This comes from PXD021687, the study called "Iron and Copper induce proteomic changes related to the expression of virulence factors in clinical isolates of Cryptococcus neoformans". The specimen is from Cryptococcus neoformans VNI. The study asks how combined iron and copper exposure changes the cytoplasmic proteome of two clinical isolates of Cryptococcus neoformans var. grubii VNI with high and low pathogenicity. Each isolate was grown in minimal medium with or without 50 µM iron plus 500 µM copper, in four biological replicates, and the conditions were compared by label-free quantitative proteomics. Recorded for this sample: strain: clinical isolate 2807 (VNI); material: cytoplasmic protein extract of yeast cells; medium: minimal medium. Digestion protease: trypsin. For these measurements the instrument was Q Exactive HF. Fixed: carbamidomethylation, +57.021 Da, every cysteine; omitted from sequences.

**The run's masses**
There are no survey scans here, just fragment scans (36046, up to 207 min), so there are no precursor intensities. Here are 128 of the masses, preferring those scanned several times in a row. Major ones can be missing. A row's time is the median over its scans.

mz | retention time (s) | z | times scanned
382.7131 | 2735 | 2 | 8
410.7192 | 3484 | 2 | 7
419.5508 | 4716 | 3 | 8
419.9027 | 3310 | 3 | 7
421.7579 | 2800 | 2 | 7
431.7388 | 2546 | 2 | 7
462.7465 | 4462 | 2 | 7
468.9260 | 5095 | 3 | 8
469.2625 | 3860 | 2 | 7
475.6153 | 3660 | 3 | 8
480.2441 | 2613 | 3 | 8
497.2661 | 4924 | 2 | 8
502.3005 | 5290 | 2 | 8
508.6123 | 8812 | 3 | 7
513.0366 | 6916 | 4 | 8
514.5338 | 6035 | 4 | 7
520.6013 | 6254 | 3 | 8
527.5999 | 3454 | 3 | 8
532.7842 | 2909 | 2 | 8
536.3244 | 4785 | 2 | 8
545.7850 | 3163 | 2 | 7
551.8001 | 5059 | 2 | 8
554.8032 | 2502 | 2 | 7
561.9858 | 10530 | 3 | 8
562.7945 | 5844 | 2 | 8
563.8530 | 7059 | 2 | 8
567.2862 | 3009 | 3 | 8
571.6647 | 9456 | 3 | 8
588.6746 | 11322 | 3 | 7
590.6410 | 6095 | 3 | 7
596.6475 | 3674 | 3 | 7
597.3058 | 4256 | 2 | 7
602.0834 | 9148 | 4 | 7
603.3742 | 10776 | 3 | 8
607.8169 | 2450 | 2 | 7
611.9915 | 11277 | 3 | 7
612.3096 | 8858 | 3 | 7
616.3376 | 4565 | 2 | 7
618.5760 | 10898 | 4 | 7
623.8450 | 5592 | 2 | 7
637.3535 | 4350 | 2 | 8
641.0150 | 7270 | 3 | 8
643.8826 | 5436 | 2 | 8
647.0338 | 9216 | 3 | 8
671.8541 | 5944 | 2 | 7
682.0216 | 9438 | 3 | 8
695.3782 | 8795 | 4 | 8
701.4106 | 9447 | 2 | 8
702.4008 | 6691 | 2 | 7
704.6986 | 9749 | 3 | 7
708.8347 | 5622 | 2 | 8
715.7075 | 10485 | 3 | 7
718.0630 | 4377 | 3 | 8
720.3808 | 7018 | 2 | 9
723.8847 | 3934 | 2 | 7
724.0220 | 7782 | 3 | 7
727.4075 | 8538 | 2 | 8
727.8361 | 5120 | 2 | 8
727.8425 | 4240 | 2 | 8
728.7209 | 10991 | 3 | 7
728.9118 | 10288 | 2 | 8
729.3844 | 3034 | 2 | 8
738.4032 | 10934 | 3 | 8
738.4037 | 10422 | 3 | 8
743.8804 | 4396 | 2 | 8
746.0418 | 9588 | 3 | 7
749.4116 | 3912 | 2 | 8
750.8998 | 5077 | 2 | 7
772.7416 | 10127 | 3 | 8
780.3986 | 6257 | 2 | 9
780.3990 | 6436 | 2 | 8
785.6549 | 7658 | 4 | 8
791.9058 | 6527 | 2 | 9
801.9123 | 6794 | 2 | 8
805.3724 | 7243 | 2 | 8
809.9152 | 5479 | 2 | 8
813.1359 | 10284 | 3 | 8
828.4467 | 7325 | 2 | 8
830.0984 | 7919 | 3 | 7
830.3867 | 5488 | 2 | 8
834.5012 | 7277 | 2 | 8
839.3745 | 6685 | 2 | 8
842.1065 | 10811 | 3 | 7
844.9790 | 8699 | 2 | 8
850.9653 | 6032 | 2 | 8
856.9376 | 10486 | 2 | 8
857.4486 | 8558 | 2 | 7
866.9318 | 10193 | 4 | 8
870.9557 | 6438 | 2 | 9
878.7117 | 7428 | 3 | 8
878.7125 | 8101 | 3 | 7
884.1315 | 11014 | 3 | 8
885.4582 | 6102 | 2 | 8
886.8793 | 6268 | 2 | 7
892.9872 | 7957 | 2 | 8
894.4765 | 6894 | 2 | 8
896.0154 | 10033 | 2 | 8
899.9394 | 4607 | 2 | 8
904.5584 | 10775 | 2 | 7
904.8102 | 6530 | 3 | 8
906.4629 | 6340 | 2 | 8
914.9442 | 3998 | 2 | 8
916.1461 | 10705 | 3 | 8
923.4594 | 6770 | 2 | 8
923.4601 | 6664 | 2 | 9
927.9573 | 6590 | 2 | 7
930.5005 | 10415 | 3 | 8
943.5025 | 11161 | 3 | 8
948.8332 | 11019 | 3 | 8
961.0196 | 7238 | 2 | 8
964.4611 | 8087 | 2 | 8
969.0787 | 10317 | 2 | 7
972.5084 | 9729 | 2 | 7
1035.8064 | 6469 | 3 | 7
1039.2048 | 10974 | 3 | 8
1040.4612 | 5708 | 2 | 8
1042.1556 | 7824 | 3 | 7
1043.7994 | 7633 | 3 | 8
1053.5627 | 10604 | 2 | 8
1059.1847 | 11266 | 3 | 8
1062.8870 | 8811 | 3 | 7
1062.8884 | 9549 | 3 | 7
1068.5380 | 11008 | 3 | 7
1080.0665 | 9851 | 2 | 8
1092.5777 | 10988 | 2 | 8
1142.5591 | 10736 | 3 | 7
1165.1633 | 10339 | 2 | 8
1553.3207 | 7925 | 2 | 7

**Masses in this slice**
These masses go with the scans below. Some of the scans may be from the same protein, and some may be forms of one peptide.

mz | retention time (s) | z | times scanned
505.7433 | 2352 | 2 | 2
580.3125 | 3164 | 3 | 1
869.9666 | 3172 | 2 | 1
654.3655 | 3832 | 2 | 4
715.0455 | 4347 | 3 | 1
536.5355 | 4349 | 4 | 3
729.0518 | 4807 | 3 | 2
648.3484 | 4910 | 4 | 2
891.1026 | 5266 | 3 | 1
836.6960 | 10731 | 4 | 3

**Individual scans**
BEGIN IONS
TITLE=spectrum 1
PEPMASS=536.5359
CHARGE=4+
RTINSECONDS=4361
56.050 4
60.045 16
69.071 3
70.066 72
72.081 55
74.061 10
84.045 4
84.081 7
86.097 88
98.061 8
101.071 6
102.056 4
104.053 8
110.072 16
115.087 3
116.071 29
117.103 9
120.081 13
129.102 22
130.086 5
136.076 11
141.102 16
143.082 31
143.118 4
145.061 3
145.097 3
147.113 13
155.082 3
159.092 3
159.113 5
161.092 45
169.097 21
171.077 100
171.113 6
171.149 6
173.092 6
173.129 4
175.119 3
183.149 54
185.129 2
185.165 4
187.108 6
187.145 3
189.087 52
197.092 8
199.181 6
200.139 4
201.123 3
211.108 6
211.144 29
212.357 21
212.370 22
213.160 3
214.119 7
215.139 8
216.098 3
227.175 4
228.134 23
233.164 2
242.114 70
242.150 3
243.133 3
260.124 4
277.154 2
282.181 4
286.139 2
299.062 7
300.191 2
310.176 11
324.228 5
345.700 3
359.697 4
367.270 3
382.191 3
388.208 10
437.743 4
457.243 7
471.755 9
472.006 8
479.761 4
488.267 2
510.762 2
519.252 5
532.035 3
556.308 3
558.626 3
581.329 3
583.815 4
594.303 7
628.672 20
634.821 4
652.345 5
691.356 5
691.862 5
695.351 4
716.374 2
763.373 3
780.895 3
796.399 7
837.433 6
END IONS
Proposed sequence: STAPILEQHGVTITTHFYK (99%)
Protein: nitric oxide dioxygenase (CNAG_01464, J9VW78)
Marked peaks:
- 171.077: b2-18
- 86.097: immonium L/I
- 70.066: immonium P
- 242.114: b3-18
- 72.081: immonium V
- 183.149: int. PI-28
- 189.087: b2
- 161.092: a2
- 211.144: int. PI
- 129.102: y1-18
- 169.097: int. AP
- 628.672: y16^3
- 110.072: immonium H
- 141.102: int. AP-28
- 60.045: a1
- 147.113: y1
- 120.081: immonium F
- 310.176: y2
- 136.076: immonium Y
- 74.061: y1^2
- 471.755: y16^4
- 215.139: int. TI
- 472.006: y16^4 isotope
- 796.399: y6
- 457.243: y3
- 84.081: immonium K-17
- 594.303: y4
- 173.092: int. TA
- 837.433: y14^2
- 101.071: immonium Q
- 199.181: int. IL-28
- 652.345: y11^2
- 324.228: int. PIL
- 130.086: y1-17
- 695.351: y5
- 282.181: int. API
- 260.124: b3
- 84.045: immonium E-18
- 173.129: int. VT-28
- 227.175: int. IL
- 102.056: immonium E
- 583.815: y10^2
- 558.626: y14^3
- 155.082: int. TA-18
- 201.123: int. VT
- 145.097: int. TA-28
- 243.133: int. LE
- 532.035: parent-18^4
- 581.329: int. PILEQ
- 187.145: int. TI-28
- 780.895: y13^2
- 716.374: y12^2

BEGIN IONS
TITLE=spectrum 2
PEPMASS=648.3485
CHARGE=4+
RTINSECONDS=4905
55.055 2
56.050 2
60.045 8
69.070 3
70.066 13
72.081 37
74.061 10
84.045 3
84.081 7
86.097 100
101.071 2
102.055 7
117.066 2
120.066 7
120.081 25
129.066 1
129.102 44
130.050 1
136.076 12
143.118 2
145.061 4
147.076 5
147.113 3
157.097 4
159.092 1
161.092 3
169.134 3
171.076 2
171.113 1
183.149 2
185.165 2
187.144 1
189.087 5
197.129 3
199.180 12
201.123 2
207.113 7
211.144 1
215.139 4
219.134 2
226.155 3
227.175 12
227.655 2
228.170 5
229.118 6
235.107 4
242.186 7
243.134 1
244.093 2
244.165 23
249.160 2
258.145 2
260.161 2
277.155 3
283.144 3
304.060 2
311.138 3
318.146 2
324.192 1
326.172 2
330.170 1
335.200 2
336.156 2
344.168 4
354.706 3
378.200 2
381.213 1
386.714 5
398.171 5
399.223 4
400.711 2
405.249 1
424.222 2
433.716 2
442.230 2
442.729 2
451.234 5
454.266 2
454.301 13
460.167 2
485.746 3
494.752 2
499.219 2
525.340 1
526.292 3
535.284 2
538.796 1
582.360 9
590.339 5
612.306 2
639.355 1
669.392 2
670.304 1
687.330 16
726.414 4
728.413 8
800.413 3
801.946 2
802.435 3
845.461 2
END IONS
Proposed sequence: VKESNEITSFYLKPVEGSGAPLPK (99%)
Protein: nitric oxide dioxygenase (CNAG_01464, J9VW78)
Marked peaks:
- 86.097: immonium L/I
- 129.102: y1-18
- 72.081: immonium V
- 120.081: immonium F
- 244.165: y2
- 687.330: b6
- 70.066: immonium P
- 454.301: y4
- 136.076: immonium Y
- 74.061: y1^2
- 582.360: y6
- 60.045: immonium S
- 728.413: y14^2
- 242.186: int. LK
- 102.055: immonium E
- 207.113: int. SF-28
- 84.081: immonium K-17
- 229.118: int. VE
- 451.234: b8^2
- 189.087: int. TS
- 398.171: int. SFY
- 228.170: b2
- 590.339: y12^2
- 726.414: y8
- 344.168: b6^2
- 145.061: int. GS
- 215.139: int. IT
- 235.107: int. SF
- 169.134: int. PV-28
- 161.092: int. TS-28
- 800.413: b7
- 311.138: int. FY
- 147.113: y1
- 526.292: y11^2
- 354.706: y8-18^2
- 226.155: y2-18
- 84.045: immonium E-18
- 283.144: int. FY-28
- 197.129: int. PV
- 485.746: b9-18^2
- 277.155: int. YL
- 201.123: int. VE-28
- 454.266: int. KPVE
- 326.172: int. PVE
- 318.146: int. TSF-18
- 669.392: y7
- 801.946: y15^2
- 244.093: int. NE
- 171.076: int. TS-18
- 460.167: int. ESNE
- 249.160: int. YL-28
- 494.752: b9^2
- 336.156: int. TSF
- 400.711: b7^2
- 258.145: int. KE
- 227.655: y4^2
- 335.200: y7^2
- 442.729: b8-18^2 isotope
- 117.066: int. GS-28
- 424.222: int. FYL
- 442.230: b8-18^2
- 845.461: y16^2
- 499.219: int. TSFY
- 101.071: int. GA-28
- 525.340: y5
- 670.304: b6-17
- 405.249: int. YLK
- 187.144: int. IT-28
- 129.066: int. GA
- 243.134: int. EI
- 211.144: b2-17

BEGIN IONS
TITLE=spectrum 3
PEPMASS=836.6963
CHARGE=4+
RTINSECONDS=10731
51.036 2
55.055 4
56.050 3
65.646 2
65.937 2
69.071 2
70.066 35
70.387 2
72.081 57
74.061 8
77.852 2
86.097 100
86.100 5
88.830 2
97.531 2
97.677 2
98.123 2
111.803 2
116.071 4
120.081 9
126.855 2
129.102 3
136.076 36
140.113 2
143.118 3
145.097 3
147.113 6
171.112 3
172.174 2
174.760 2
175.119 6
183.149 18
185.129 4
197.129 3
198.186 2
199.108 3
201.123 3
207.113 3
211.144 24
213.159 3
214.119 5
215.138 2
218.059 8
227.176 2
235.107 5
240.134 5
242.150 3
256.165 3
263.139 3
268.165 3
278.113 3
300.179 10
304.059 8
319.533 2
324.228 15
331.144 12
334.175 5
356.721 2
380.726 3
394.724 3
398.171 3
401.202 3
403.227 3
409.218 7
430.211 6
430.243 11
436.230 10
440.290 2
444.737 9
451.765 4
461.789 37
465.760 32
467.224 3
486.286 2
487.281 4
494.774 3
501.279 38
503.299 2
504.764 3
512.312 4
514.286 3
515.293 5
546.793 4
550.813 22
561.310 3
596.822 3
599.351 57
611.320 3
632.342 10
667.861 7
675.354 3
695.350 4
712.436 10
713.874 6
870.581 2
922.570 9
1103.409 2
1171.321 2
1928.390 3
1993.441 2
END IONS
Proposed sequence: LGHQPAALAAAVYAYACNIHDLTPILPVVER (99%)
Protein: nitric oxide dioxygenase (CNAG_01464, J9VW78)
Marked peaks:
- 86.097: immonium L/I
- 599.351: y5
- 72.081: immonium V
- 501.279: b11^2
- 461.789: y8^2
- 136.076: immonium Y
- 70.066: immonium P
- 465.760: b10^2
- 211.144: int. PI
- 550.813: b12^2
- 183.149: int. PI-28
- 324.228: int. PIL
- 430.243: b9^2
- 436.230: b4
- 300.179: y5^2
- 712.436: y6
- 632.342: b13^2
- 922.570: y8
- 74.061: immonium T
- 667.861: b14^2
- 175.119: y1
- 240.134: int. PAA
- 334.175: int. AVY
- 235.107: int. YA
- 214.119: int. AAA
- 512.312: y9^2
- 185.129: int. AL
- 256.165: int. AAL
- 675.354: b7
- 143.118: a2
- 263.139: int. VY
- 207.113: int. YA-28
- 398.171: int. YAY
- 394.724: b8^2
- 403.227: y3
- 171.112: b2
- 197.129: int. PV
- 199.108: int. TP
- 467.224: int. HDLT
- 242.150: int. AAV
- 215.138: int. LT
- 356.721: y6^2
- 227.176: int. IL

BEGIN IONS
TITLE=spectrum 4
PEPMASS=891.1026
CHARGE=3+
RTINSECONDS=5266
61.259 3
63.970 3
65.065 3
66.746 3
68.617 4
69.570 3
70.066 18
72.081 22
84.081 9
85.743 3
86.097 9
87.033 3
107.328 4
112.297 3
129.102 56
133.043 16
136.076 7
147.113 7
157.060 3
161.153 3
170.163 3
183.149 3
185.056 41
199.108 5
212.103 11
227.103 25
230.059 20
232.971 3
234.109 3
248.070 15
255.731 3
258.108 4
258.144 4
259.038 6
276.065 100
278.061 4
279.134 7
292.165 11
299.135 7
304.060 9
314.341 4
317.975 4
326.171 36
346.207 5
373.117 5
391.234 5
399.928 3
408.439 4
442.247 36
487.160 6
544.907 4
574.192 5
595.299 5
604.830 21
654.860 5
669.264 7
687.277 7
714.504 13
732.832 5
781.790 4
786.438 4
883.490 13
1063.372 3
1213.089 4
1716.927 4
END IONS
Proposed sequence: CDPNSIQEEYKVPEVPPLTEAQK (90%)
Protein: nitric oxide dioxygenase (CNAG_01464, J9VW78)
Marked peaks:
- 276.065: b2
- 129.102: y1-18
- 326.171: int. VPE
- 442.247: y8^2
- 227.103: int. PE
- 72.081: immonium V
- 604.830: y11^2
- 70.066: immonium P
- 133.043: a1
- 248.070: a2
- 883.490: y8
- 212.103: int. PN
- 292.165: int. YK
- 84.081: immonium K-17
- 86.097: immonium L/I
- 687.277: b6
- 147.113: y1
- 669.264: b6-18
- 136.076: immonium Y
- 299.135: int. PNS
- 487.160: b4
- 346.207: y3
- 391.234: int. YKV
- 574.192: b5
- 199.108: int. PE-28
- 373.117: b3
- 258.108: int. QE
- 786.438: y7
- 258.144: y2-17

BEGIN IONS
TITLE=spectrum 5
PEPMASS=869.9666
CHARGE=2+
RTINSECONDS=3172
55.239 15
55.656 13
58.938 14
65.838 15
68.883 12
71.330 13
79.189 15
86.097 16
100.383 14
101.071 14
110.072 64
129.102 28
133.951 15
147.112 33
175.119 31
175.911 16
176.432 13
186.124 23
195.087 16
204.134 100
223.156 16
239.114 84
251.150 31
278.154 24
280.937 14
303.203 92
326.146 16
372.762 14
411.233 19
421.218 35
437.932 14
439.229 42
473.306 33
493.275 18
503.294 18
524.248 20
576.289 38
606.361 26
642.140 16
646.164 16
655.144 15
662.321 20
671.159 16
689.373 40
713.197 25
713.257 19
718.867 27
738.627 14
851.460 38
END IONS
Proposed sequence: HTSLHITANQYGIVGK (99%)
Protein: nitric oxide dioxygenase (CNAG_01464, J9VW78)
Marked peaks:
- 204.134: y2
- 303.203: y3
- 239.114: b2
- 110.072: immonium H
- 439.229: b4
- 689.373: b6
- 576.289: b5
- 421.218: b4-18
- 147.112: y1
- 473.306: y5
- 251.150: int. LH
- 129.102: y1-18
- 718.867: b13^2
- 186.124: y2-18
- 662.321: b12^2
- 411.233: a4
- 326.146: b3
- 86.097: immonium L/I
- 223.156: int. LH-28
- 101.071: immonium Q

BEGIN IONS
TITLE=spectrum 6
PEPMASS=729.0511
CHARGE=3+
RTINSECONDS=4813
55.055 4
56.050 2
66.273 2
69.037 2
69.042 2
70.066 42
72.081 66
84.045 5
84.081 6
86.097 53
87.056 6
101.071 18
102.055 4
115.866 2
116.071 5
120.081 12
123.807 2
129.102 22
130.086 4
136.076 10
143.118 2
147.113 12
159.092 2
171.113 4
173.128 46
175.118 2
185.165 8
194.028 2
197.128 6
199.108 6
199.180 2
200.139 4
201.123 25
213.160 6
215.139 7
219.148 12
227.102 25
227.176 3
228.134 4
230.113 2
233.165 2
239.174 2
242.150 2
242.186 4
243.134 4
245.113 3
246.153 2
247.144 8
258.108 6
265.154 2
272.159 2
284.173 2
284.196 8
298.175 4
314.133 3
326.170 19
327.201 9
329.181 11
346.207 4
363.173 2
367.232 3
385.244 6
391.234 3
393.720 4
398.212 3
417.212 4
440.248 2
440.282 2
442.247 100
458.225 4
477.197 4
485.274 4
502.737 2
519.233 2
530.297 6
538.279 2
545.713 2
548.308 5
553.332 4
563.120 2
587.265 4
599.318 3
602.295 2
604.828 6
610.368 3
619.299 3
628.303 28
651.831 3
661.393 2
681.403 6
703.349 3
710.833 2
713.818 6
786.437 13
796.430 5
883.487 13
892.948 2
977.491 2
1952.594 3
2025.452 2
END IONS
Against scan 4, this peptide measures about 486.15 Da lighter. Recurring here: scan 4's y1, y3, y7, y8, y8^2 and y11^2. Shifted by that mass: scan 4's b6 to 201.123 (b2 here).
Proposed sequence: SIQEEYKVPEVPPLTEAQK (99%)
Protein: nitric oxide dioxygenase (CNAG_01464, J9VW78)
Marked peaks:
- 442.247: y8^2
- 72.081: immonium V
- 86.097: immonium L/I
- 173.128: a2
- 70.066: immonium P
- 227.102: int. PE
- 201.123: b2
- 129.102: y1-18
- 326.170: int. VPE
- 101.071: immonium Q
- 786.437: y7
- 883.487: y8
- 147.113: y1
- 329.181: b3
- 136.076: immonium Y
- 215.139: int. LT
- 258.108: int. QE
- 199.108: int. PE-28
- 604.828: y11^2
- 84.081: immonium K-17
- 197.128: int. VP
- 84.045: immonium E-18
- 587.265: b5
- 458.225: b4
- 393.720: y7^2
- 130.086: y1-17
- 102.055: immonium E
- 346.207: y3
- 391.234: int. YKV
- 651.831: b11^2
- 602.295: b10^2
- 977.491: b8
- 230.113: int. QE-28
- 242.150: int. IQ

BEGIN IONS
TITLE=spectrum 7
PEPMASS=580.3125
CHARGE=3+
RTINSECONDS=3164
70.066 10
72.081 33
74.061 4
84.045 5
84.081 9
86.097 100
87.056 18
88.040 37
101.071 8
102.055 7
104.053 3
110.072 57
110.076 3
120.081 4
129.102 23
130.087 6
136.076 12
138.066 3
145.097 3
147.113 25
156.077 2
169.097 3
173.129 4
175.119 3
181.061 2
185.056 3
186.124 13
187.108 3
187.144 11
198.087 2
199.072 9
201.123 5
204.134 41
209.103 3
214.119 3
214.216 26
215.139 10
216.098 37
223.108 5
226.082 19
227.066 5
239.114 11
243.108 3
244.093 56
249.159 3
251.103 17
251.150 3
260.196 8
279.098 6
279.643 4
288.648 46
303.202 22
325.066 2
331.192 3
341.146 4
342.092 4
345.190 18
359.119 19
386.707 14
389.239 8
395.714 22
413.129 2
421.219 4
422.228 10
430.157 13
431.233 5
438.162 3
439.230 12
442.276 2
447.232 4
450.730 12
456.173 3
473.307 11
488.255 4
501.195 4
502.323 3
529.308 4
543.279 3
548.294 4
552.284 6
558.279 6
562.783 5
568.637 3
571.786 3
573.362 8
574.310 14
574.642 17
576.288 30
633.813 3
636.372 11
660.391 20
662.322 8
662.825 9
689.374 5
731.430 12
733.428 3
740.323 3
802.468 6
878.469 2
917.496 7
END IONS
The same neutral mass as scan 5, at another charge and at about the same time. Recurring here: that scan's b4, b5, b6, b12^2, y1, y2, y3 and y5.
Proposed sequence: HTSLHITANQYGIVGK (99%)
Protein: nitric oxide dioxygenase (CNAG_01464, J9VW78)
Marked peaks:
- 86.097: immonium L/I
- 110.072: immonium H
- 288.648: b5^2
- 204.134: y2
- 72.081: immonium V
- 576.288: b5
- 147.113: y1
- 129.102: y1-18
- 395.714: b7^2
- 303.202: y3
- 345.190: b6^2
- 87.056: immonium N
- 574.642: parent-17^3
- 386.707: b7-18^2
- 574.310: parent-18^3
- 186.124: y2-18
- 136.076: immonium Y
- 439.230: b4
- 239.114: b2
- 473.307: y5
- 636.372: y6
- 187.144: int. IT-28
- 215.139: int. IT
- 422.228: b8-18^2
- 84.081: immonium K-17
- 662.825: b12^2 isotope
- 662.322: b12^2
- 101.071: immonium Q
- 552.284: b10^2
- 130.087: y1-17
- 558.279: b5-18
- 84.045: immonium Q-17
- 431.233: b8^2
- 201.123: int. SL
- 689.374: b6
- 421.219: b4-18
- 488.255: b9^2
- 173.129: int. SL-28
- 279.643: b5-18^2
- 74.061: y1^2
- 548.294: a5
- 543.279: b10-18^2
- 633.813: b11^2
- 243.108: int. NQ
- 251.150: int. LH
- 187.108: y2-17
- 878.469: y8
Probable second peptide in the scan: NEDAASAIELK, 2+, precursor 580.79. Ions: b2 244.093, y2 260.196, b3 359.119, y3 389.239, b4 430.157, b5 501.195, y4 502.323, y5 573.362, y6 660.391, y7 731.430, y8 802.468, y9 917.496

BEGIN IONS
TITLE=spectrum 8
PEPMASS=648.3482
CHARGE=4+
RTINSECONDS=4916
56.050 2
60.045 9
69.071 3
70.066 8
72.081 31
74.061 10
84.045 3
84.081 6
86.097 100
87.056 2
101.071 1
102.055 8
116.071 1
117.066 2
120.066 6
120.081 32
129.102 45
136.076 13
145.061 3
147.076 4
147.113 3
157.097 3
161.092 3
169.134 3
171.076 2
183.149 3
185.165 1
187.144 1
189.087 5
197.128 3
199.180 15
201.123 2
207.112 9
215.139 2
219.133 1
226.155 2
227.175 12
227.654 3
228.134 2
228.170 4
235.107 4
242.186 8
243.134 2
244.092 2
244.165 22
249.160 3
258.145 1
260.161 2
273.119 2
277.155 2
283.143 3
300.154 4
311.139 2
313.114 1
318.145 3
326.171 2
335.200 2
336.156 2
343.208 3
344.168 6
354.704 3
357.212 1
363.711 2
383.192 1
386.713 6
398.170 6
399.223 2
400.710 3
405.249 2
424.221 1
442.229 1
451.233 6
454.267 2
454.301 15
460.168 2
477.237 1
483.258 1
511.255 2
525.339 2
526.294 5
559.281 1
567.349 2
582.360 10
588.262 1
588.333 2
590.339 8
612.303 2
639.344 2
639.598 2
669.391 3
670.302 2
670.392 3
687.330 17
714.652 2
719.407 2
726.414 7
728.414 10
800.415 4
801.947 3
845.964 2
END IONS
The same precursor as scan 2 and at about the same time. Shared peaks include that scan's y6, y7, y7^2, y8, y11^2, y12^2, y14^2 and y15^2.
Proposed sequence: VKESNEITSFYLKPVEGSGAPLPK (99%)
Protein: nitric oxide dioxygenase (CNAG_01464, J9VW78)
Marked peaks:
- 86.097: immonium L/I
- 129.102: y1-18
- 120.081: immonium F
- 72.081: immonium V
- 244.165: y2
- 687.330: b6
- 454.301: y4
- 136.076: immonium Y
- 582.360: y6
- 74.061: y1^2
- 728.414: y14^2
- 60.045: immonium S
- 207.112: int. SF-28
- 590.339: y12^2
- 70.066: immonium P
- 242.186: int. LK
- 102.055: immonium E
- 726.414: y8
- 451.233: b8^2
- 84.081: immonium K-17
- 398.170: int. SFY
- 344.168: b6^2
- 189.087: int. TS
- 526.294: y11^2
- 228.170: b2
- 235.107: int. SF
- 800.415: b7
- 147.113: y1
- 400.710: b7^2
- 283.143: int. FY-28
- 354.704: y8-18^2
- 669.391: y7
- 801.947: y15^2
- 145.061: int. GS
- 197.128: int. PV
- 227.654: y4^2
- 249.160: int. YL-28
- 84.045: immonium E-18
- 318.145: int. TSF-18
- 169.134: int. PV-28
- 161.092: int. TS-28
- 226.155: y2-18
- 87.056: immonium N
- 511.255: int. SFYL
- 311.139: int. FY
- 277.155: int. YL
- 326.171: int. PVE
- 171.076: int. TS-18
- 454.267: int. KPVE
- 215.139: int. IT
- 117.066: int. GS-28
- 335.200: y7^2
- 525.339: y5
- 670.302: b6-17
- 719.407: y14-18^2
- 405.249: int. YLK
- 336.156: int. TSF
- 243.134: int. EI
- 363.711: y8^2
- 460.168: int. ESNE
- 244.092: int. NE
- 273.119: int. GSGA
- 559.281: b10-18^2
- 442.229: b8-18^2
- 258.145: int. KE
- 187.144: int. IT-28
- 424.221: int. FYL
- 357.212: b3
- 383.192: int. PVEG

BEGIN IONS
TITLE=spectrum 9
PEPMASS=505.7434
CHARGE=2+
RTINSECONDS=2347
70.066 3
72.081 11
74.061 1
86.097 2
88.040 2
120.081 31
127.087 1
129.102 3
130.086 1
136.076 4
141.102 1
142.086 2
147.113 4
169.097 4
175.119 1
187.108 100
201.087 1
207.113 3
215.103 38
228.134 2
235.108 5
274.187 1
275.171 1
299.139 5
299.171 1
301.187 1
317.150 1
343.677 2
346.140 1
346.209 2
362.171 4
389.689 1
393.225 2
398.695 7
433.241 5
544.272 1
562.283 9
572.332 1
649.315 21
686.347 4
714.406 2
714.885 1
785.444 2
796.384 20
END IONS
Proposed sequence: DVFSESAQK (99%)
Protein: nitric oxide dioxygenase (CNAG_01464, J9VW78)
Marked peaks:
- 187.108: a2
- 215.103: b2
- 120.081: immonium F
- 649.315: y6
- 796.384: y7
- 72.081: immonium V
- 562.283: y5
- 398.695: y7^2
- 433.241: y4
- 235.108: int. FS
- 147.113: y1
- 362.171: b3
- 129.102: y1-18
- 207.113: int. FS-28
- 88.040: a1
- 346.209: y3
- 275.171: y2
- 130.086: y1-17
- 389.689: y7-18^2
- 544.272: y5-18

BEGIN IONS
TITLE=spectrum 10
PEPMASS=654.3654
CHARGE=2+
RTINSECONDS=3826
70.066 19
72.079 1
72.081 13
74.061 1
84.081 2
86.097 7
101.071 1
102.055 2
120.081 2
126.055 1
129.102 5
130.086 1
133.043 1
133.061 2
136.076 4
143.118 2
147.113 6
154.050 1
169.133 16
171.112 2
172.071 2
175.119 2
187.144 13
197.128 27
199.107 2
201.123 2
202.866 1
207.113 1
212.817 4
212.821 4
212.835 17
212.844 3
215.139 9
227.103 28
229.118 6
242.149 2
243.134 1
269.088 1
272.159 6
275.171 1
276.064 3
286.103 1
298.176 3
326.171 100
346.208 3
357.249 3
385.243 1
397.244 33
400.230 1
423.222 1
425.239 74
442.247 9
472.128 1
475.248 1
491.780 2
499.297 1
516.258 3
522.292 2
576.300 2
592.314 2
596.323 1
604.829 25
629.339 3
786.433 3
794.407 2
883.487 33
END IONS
Compared with scan 6, this peptide measures about 877.42 Da lighter. The peaks in common include that scan's y1, y3, y7, y8, y8^2 and y11^2.
Proposed sequence: VPEVPPLTEAQK (99%)
Protein: nitric oxide dioxygenase (CNAG_01464, J9VW78)
Marked peaks:
- 326.171: b3
- 425.239: b4
- 397.244: a4
- 883.487: y8
- 227.103: int. PE
- 197.128: b2
- 604.829: y11^2
- 70.066: immonium P
- 169.133: a2
- 187.144: int. LT-28
- 72.081: immonium V
- 442.247: y8^2
- 215.139: int. LT
- 86.097: immonium L/I
- 229.118: int. EV
- 147.113: y1
- 129.102: y1-18
- 298.176: a3
- 346.208: y3
- 786.433: y7
- 199.107: int. PE-28
- 102.055: immonium E
- 576.300: y5
- 84.081: immonium K-17
- 491.780: y9^2
- 201.123: int. EV-28
- 522.292: b5
- 101.071: immonium Q
- 74.061: immonium T
- 475.248: y4
- 130.086: y1-17
- 423.222: int. PEVP
- 275.171: y2

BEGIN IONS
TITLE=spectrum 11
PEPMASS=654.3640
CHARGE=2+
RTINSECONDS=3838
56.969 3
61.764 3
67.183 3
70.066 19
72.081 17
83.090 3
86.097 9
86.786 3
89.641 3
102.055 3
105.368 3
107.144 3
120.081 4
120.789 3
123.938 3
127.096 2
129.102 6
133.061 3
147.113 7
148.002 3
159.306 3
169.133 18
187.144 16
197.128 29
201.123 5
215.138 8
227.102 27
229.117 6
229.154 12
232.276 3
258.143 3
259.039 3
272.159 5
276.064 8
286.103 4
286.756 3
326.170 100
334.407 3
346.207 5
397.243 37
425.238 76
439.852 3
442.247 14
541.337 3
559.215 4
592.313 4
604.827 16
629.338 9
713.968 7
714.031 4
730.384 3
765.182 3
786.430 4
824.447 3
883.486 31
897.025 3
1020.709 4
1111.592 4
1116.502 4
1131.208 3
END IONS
Same precursor as scan 10 and at about the same time. The peaks in common include that scan's b3, b4, y1, y3, y7, y8, y8^2 and y11^2.
Proposed sequence: VPEVPPLTEAQK (99%)
Protein: nitric oxide dioxygenase (CNAG_01464, J9VW78)
Marked peaks:
- 326.170: b3
- 425.238: b4
- 397.243: a4
- 883.486: y8
- 197.128: b2
- 227.102: int. PE
- 70.066: immonium P
- 169.133: a2
- 72.081: immonium V
- 604.827: y11^2
- 187.144: int. LT-28
- 442.247: y8^2
- 86.097: immonium L/I
- 215.138: int. LT
- 147.113: y1
- 229.117: int. EV
- 129.102: y1-18
- 201.123: int. EV-28
- 346.207: y3
- 1111.592: y10
- 786.430: y7
- 258.143: y2-17
- 102.055: immonium E

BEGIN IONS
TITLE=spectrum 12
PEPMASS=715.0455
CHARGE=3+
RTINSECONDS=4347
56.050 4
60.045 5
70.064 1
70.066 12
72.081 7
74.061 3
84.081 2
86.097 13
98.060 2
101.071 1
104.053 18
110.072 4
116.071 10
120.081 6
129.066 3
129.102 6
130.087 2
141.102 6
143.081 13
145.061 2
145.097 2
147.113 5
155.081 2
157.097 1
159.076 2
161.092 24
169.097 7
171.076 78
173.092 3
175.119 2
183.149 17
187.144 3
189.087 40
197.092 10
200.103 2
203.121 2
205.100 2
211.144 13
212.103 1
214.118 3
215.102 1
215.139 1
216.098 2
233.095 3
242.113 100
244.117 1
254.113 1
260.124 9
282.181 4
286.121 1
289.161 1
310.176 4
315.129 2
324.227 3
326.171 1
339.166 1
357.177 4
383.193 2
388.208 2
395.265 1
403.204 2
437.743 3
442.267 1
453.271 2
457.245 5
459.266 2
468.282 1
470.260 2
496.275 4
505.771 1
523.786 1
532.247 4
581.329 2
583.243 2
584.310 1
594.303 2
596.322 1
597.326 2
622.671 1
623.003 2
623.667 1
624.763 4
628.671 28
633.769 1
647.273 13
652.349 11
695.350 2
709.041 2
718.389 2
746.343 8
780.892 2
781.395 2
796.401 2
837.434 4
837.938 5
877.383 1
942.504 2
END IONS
Same neutral mass as scan 1, at another charge and at about the same time. The peaks in common include scan 1's y3, y4, y5, y6, y11^2, y13^2, y14^2 and y16^3.
Proposed sequence: STAPILEQHGVTITTHFYK (99%)
Protein: nitric oxide dioxygenase (CNAG_01464, J9VW78)
Marked peaks:
- 242.113: b3-18
- 171.076: b2-18
- 189.087: b2
- 628.671: y16^3
- 161.092: a2
- 183.149: int. PI-28
- 86.097: immonium L/I
- 211.144: int. PI
- 70.066: immonium P
- 652.349: y11^2
- 260.124: b3
- 169.097: int. AP
- 72.081: immonium V
- 129.102: y1-18
- 120.081: immonium F
- 141.102: int. AP-28
- 147.113: y1
- 60.045: a1
- 837.938: y14^2 isotope
- 457.245: y3
- 282.181: int. API
- 310.176: y2
- 837.434: y14^2
- 110.072: immonium H
- 357.177: b4
- 324.227: int. PIL
- 74.061: y1^2
- 187.144: int. TI-28
- 173.092: int. TA
- 84.081: immonium K-17
- 155.081: int. TA-18
- 796.401: y6
- 581.329: int. PILEQ
- 594.303: y4
- 781.395: y13^2 isotope
- 453.271: int. PILE
- 145.097: int. TA-28
- 780.892: y13^2
- 942.504: y16^2
- 695.350: y5
- 718.389: int. PILEQH
- 709.041: parent-18^3
- 470.260: b5
- 130.087: y1-17
- 101.071: immonium Q
- 505.771: y8^2
- 339.166: b4-18
- 157.097: int. GV
- 395.265: int. APIL
- 442.267: a5
- 215.139: int. TI
Probable second peptide in the scan: AGADDKEEFMATMVDENNR, 3+, precursor 714.97. Ions: b2 129.066, y1 175.119, b3 200.103, y2 289.161, b4 315.129, y3 403.204, y4 532.247, y5 647.273, y6 746.343, y7 877.383

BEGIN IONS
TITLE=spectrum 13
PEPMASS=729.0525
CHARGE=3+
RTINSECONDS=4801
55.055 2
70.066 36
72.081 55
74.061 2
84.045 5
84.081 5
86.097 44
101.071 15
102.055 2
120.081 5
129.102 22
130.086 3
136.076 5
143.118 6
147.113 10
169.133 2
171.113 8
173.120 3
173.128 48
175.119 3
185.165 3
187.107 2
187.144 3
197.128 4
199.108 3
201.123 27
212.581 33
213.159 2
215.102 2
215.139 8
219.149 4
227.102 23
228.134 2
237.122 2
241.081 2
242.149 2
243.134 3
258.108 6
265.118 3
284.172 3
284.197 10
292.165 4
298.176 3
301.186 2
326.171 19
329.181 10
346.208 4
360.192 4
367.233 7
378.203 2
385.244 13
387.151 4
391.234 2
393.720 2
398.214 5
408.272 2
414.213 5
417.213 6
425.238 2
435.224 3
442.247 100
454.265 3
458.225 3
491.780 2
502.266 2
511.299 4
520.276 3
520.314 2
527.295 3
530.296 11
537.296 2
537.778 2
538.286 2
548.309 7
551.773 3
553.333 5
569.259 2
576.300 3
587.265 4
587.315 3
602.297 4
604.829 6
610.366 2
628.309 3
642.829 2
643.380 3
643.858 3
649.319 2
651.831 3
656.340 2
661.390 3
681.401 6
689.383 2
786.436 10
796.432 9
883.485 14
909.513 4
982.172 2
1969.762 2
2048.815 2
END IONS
The same precursor as scan 6 and at about the same time. The peaks in common include that scan's b11^2, y1, y3, y7, y7^2, y8, y8^2 and y11^2.
Proposed sequence: SIQEEYKVPEVPPLTEAQK (99%)
Protein: nitric oxide dioxygenase (CNAG_01464, J9VW78)
Marked peaks:
- 442.247: y8^2
- 72.081: immonium V
- 173.128: a2
- 86.097: immonium L/I
- 70.066: immonium P
- 201.123: b2
- 227.102: int. PE
- 129.102: y1-18
- 326.171: int. VPE
- 101.071: immonium Q
- 883.485: y8
- 786.436: y7
- 329.181: b3
- 147.113: y1
- 215.139: int. LT
- 258.108: int. QE
- 604.829: y11^2
- 84.081: immonium K-17
- 84.045: immonium E-18
- 136.076: immonium Y
- 346.208: y3
- 387.151: int. QEE
- 197.128: int. VP
- 602.297: b10^2
- 587.265: b5
- 292.165: int. YK
- 520.276: int. EYKV
- 130.086: y1-17
- 651.831: b11^2
- 454.265: int. KVPE
- 576.300: y5
- 199.108: int. PE-28
- 458.225: b4
- 187.144: int. LT-28
- 393.720: y7^2
- 538.286: int. PPLTE
- 102.055: immonium E
- 537.778: b9^2
- 689.383: y6
- 242.149: int. IQ
- 301.186: a3
- 425.238: int. VPEV
- 74.061: y1^2
- 491.780: y9^2
- 169.133: int. VP-28
- 391.234: int. YKV
- 642.829: b11-18^2
- 569.259: b5-18

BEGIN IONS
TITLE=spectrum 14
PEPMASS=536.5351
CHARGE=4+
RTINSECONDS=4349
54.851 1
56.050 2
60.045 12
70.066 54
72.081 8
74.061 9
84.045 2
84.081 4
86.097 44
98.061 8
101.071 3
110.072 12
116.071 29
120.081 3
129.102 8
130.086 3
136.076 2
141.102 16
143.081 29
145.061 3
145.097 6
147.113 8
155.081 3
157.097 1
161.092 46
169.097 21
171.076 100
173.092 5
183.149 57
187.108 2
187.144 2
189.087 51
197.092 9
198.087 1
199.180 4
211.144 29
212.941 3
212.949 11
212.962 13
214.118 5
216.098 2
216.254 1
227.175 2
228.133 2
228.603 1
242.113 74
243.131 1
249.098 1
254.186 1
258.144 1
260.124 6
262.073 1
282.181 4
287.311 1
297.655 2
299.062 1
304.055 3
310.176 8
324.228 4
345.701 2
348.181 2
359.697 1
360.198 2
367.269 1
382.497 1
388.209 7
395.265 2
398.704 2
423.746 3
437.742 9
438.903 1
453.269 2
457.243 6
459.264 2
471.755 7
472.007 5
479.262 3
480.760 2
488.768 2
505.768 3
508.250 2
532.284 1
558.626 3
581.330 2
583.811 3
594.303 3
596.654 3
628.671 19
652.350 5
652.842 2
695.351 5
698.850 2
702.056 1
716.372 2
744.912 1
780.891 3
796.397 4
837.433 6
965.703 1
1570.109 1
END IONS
The same precursor as scan 1 and at about the same time. Shared peaks include that scan's y6, y10^2, y12^2, y13^2, y14^2, y14^3, y16^3 and y16^4.
Proposed sequence: STAPILEQHGVTITTHFYK (99%)
Protein: nitric oxide dioxygenase (CNAG_01464, J9VW78)
Marked peaks:
- 171.076: b2-18
- 242.113: b3-18
- 183.149: int. PI-28
- 70.066: immonium P
- 189.087: b2
- 161.092: a2
- 86.097: immonium L/I
- 211.144: int. PI
- 169.097: int. AP
- 628.671: y16^3
- 141.102: int. AP-28
- 60.045: a1
- 110.072: immonium H
- 74.061: y1^2
- 72.081: immonium V
- 129.102: y1-18
- 147.113: y1
- 310.176: y2
- 471.755: y16^4
- 837.433: y14^2
- 145.097: int. TA-28
- 457.243: y3
- 260.124: b3
- 173.092: int. TA
- 472.007: y16^4 isotope
- 695.351: y5
- 796.397: y6
- 282.181: int. API
- 84.081: immonium K-17
- 199.180: int. IL-28
- 324.228: int. PIL
- 558.626: y14^3
- 130.086: y1-17
- 505.768: y8^2
- 101.071: immonium Q
- 780.891: y13^2
- 594.303: y4
- 155.081: int. TA-18
- 120.081: immonium F
- 583.811: y10^2
- 227.175: int. IL
- 453.269: int. PILE
- 84.045: immonium E-18
- 398.704: y6^2
- 581.330: int. PILEQ
- 395.265: int. APIL
- 136.076: immonium Y
- 508.250: int. LEQH
- 297.655: y4^2
- 348.181: y5^2
- 716.372: y12^2
- 258.144: int. GVT
- 243.131: int. LE
- 157.097: int. GV

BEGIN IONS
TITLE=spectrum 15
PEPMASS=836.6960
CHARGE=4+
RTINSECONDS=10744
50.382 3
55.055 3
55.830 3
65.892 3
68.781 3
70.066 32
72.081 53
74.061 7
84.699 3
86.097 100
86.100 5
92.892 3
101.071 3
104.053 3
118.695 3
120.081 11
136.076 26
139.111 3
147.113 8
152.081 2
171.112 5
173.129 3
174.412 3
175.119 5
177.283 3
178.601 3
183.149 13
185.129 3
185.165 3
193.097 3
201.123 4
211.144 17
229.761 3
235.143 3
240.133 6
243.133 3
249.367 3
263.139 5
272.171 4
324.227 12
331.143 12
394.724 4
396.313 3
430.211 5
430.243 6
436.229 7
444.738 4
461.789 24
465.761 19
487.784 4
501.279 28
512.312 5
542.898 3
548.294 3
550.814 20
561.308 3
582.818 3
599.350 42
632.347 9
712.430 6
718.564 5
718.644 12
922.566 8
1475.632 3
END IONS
The same precursor as scan 3 and at about the same time. Shared peaks include scan 3's b12^2, b13^2, y1, y5, y6, y8, y8^2 and y9^2.
Proposed sequence: LGHQPAALAAAVYAYACNIHDLTPILPVVER (90%)
Protein: nitric oxide dioxygenase (CNAG_01464, J9VW78)
Marked peaks:
- 86.097: immonium L/I
- 72.081: immonium V
- 599.350: y5
- 70.066: immonium P
- 501.279: b11^2
- 136.076: immonium Y
- 461.789: y8^2
- 550.814: b12^2
- 465.761: b10^2
- 211.144: int. PI
- 183.149: int. PI-28
- 324.227: int. PIL
- 632.347: b13^2
- 922.566: y8
- 436.229: b4
- 74.061: immonium T
- 240.133: int. PAA
- 712.430: y6
- 430.243: b9^2
- 171.112: b2
- 512.312: y9^2
- 175.119: y1
- 263.139: int. VY
- 394.724: b8^2
- 235.143: int. VY-28
- 185.129: int. AL
- 101.071: immonium Q

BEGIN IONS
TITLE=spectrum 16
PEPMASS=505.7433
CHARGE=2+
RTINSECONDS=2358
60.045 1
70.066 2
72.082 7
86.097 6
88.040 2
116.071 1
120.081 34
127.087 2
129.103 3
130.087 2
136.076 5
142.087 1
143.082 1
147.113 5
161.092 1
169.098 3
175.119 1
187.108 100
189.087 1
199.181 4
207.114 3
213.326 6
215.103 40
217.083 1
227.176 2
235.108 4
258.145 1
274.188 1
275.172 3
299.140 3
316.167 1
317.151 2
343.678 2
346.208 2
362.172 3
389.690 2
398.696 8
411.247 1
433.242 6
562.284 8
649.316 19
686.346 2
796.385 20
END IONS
Same precursor as scan 9 and at about the same time. Recurring here: that scan's y1, y2, y3, y4, y5, y6, y7 and y7^2.
Proposed sequence: DVFSESAQK (99%)
Protein: nitric oxide dioxygenase (CNAG_01464, J9VW78)
Marked peaks:
- 187.108: a2
- 215.103: b2
- 120.081: immonium F
- 796.385: y7
- 649.316: y6
- 562.284: y5
- 398.696: y7^2
- 72.082: immonium V
- 433.242: y4
- 147.113: y1
- 235.108: int. FS
- 129.103: y1-18
- 207.114: int. FS-28
- 362.172: b3
- 275.172: y2
- 346.208: y3
- 88.040: a1
- 389.690: y7-18^2
- 130.087: y1-17
- 258.145: y2-17
- 189.087: int. SE-28
- 60.045: immonium S
- 217.083: int. SE

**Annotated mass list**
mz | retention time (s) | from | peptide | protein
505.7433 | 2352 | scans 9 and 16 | DVFSESAQK | nitric oxide dioxygenase (J9VW78)
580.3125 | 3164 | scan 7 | HTSLHITANQYGIVGK | nitric oxide dioxygenase (J9VW78)
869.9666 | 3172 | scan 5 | HTSLHITANQYGIVGK | nitric oxide dioxygenase (J9VW78)
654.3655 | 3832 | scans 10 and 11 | VPEVPPLTEAQK | nitric oxide dioxygenase (J9VW78)
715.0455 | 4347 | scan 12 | STAPILEQHGVTITTHFYK | nitric oxide dioxygenase (J9VW78)
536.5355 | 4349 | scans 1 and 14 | STAPILEQHGVTITTHFYK | nitric oxide dioxygenase (J9VW78)
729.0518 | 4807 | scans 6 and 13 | SIQEEYKVPEVPPLTEAQK | nitric oxide dioxygenase (J9VW78)
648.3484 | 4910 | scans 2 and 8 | VKESNEITSFYLKPVEGSGAPLPK | nitric oxide dioxygenase (J9VW78)
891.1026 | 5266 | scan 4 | CDPNSIQEEYKVPEVPPLTEAQK | nitric oxide dioxygenase (J9VW78)
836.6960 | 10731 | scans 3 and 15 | LGHQPAALAAAVYAYACNIHDLTPILPVVER | nitric oxide dioxygenase (J9VW78)

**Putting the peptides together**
- Scans 1, 2, 3, 4, 5, 6, 7, 8, 9, 10, 11, 12, 13, 14, 15 and 16: 8 peptides of nitric oxide dioxygenase (CNAG_01464, J9VW78). These scans cover residues 64-86, 91-109, 120-159, 164-179 and 241-264 of its 504 residues.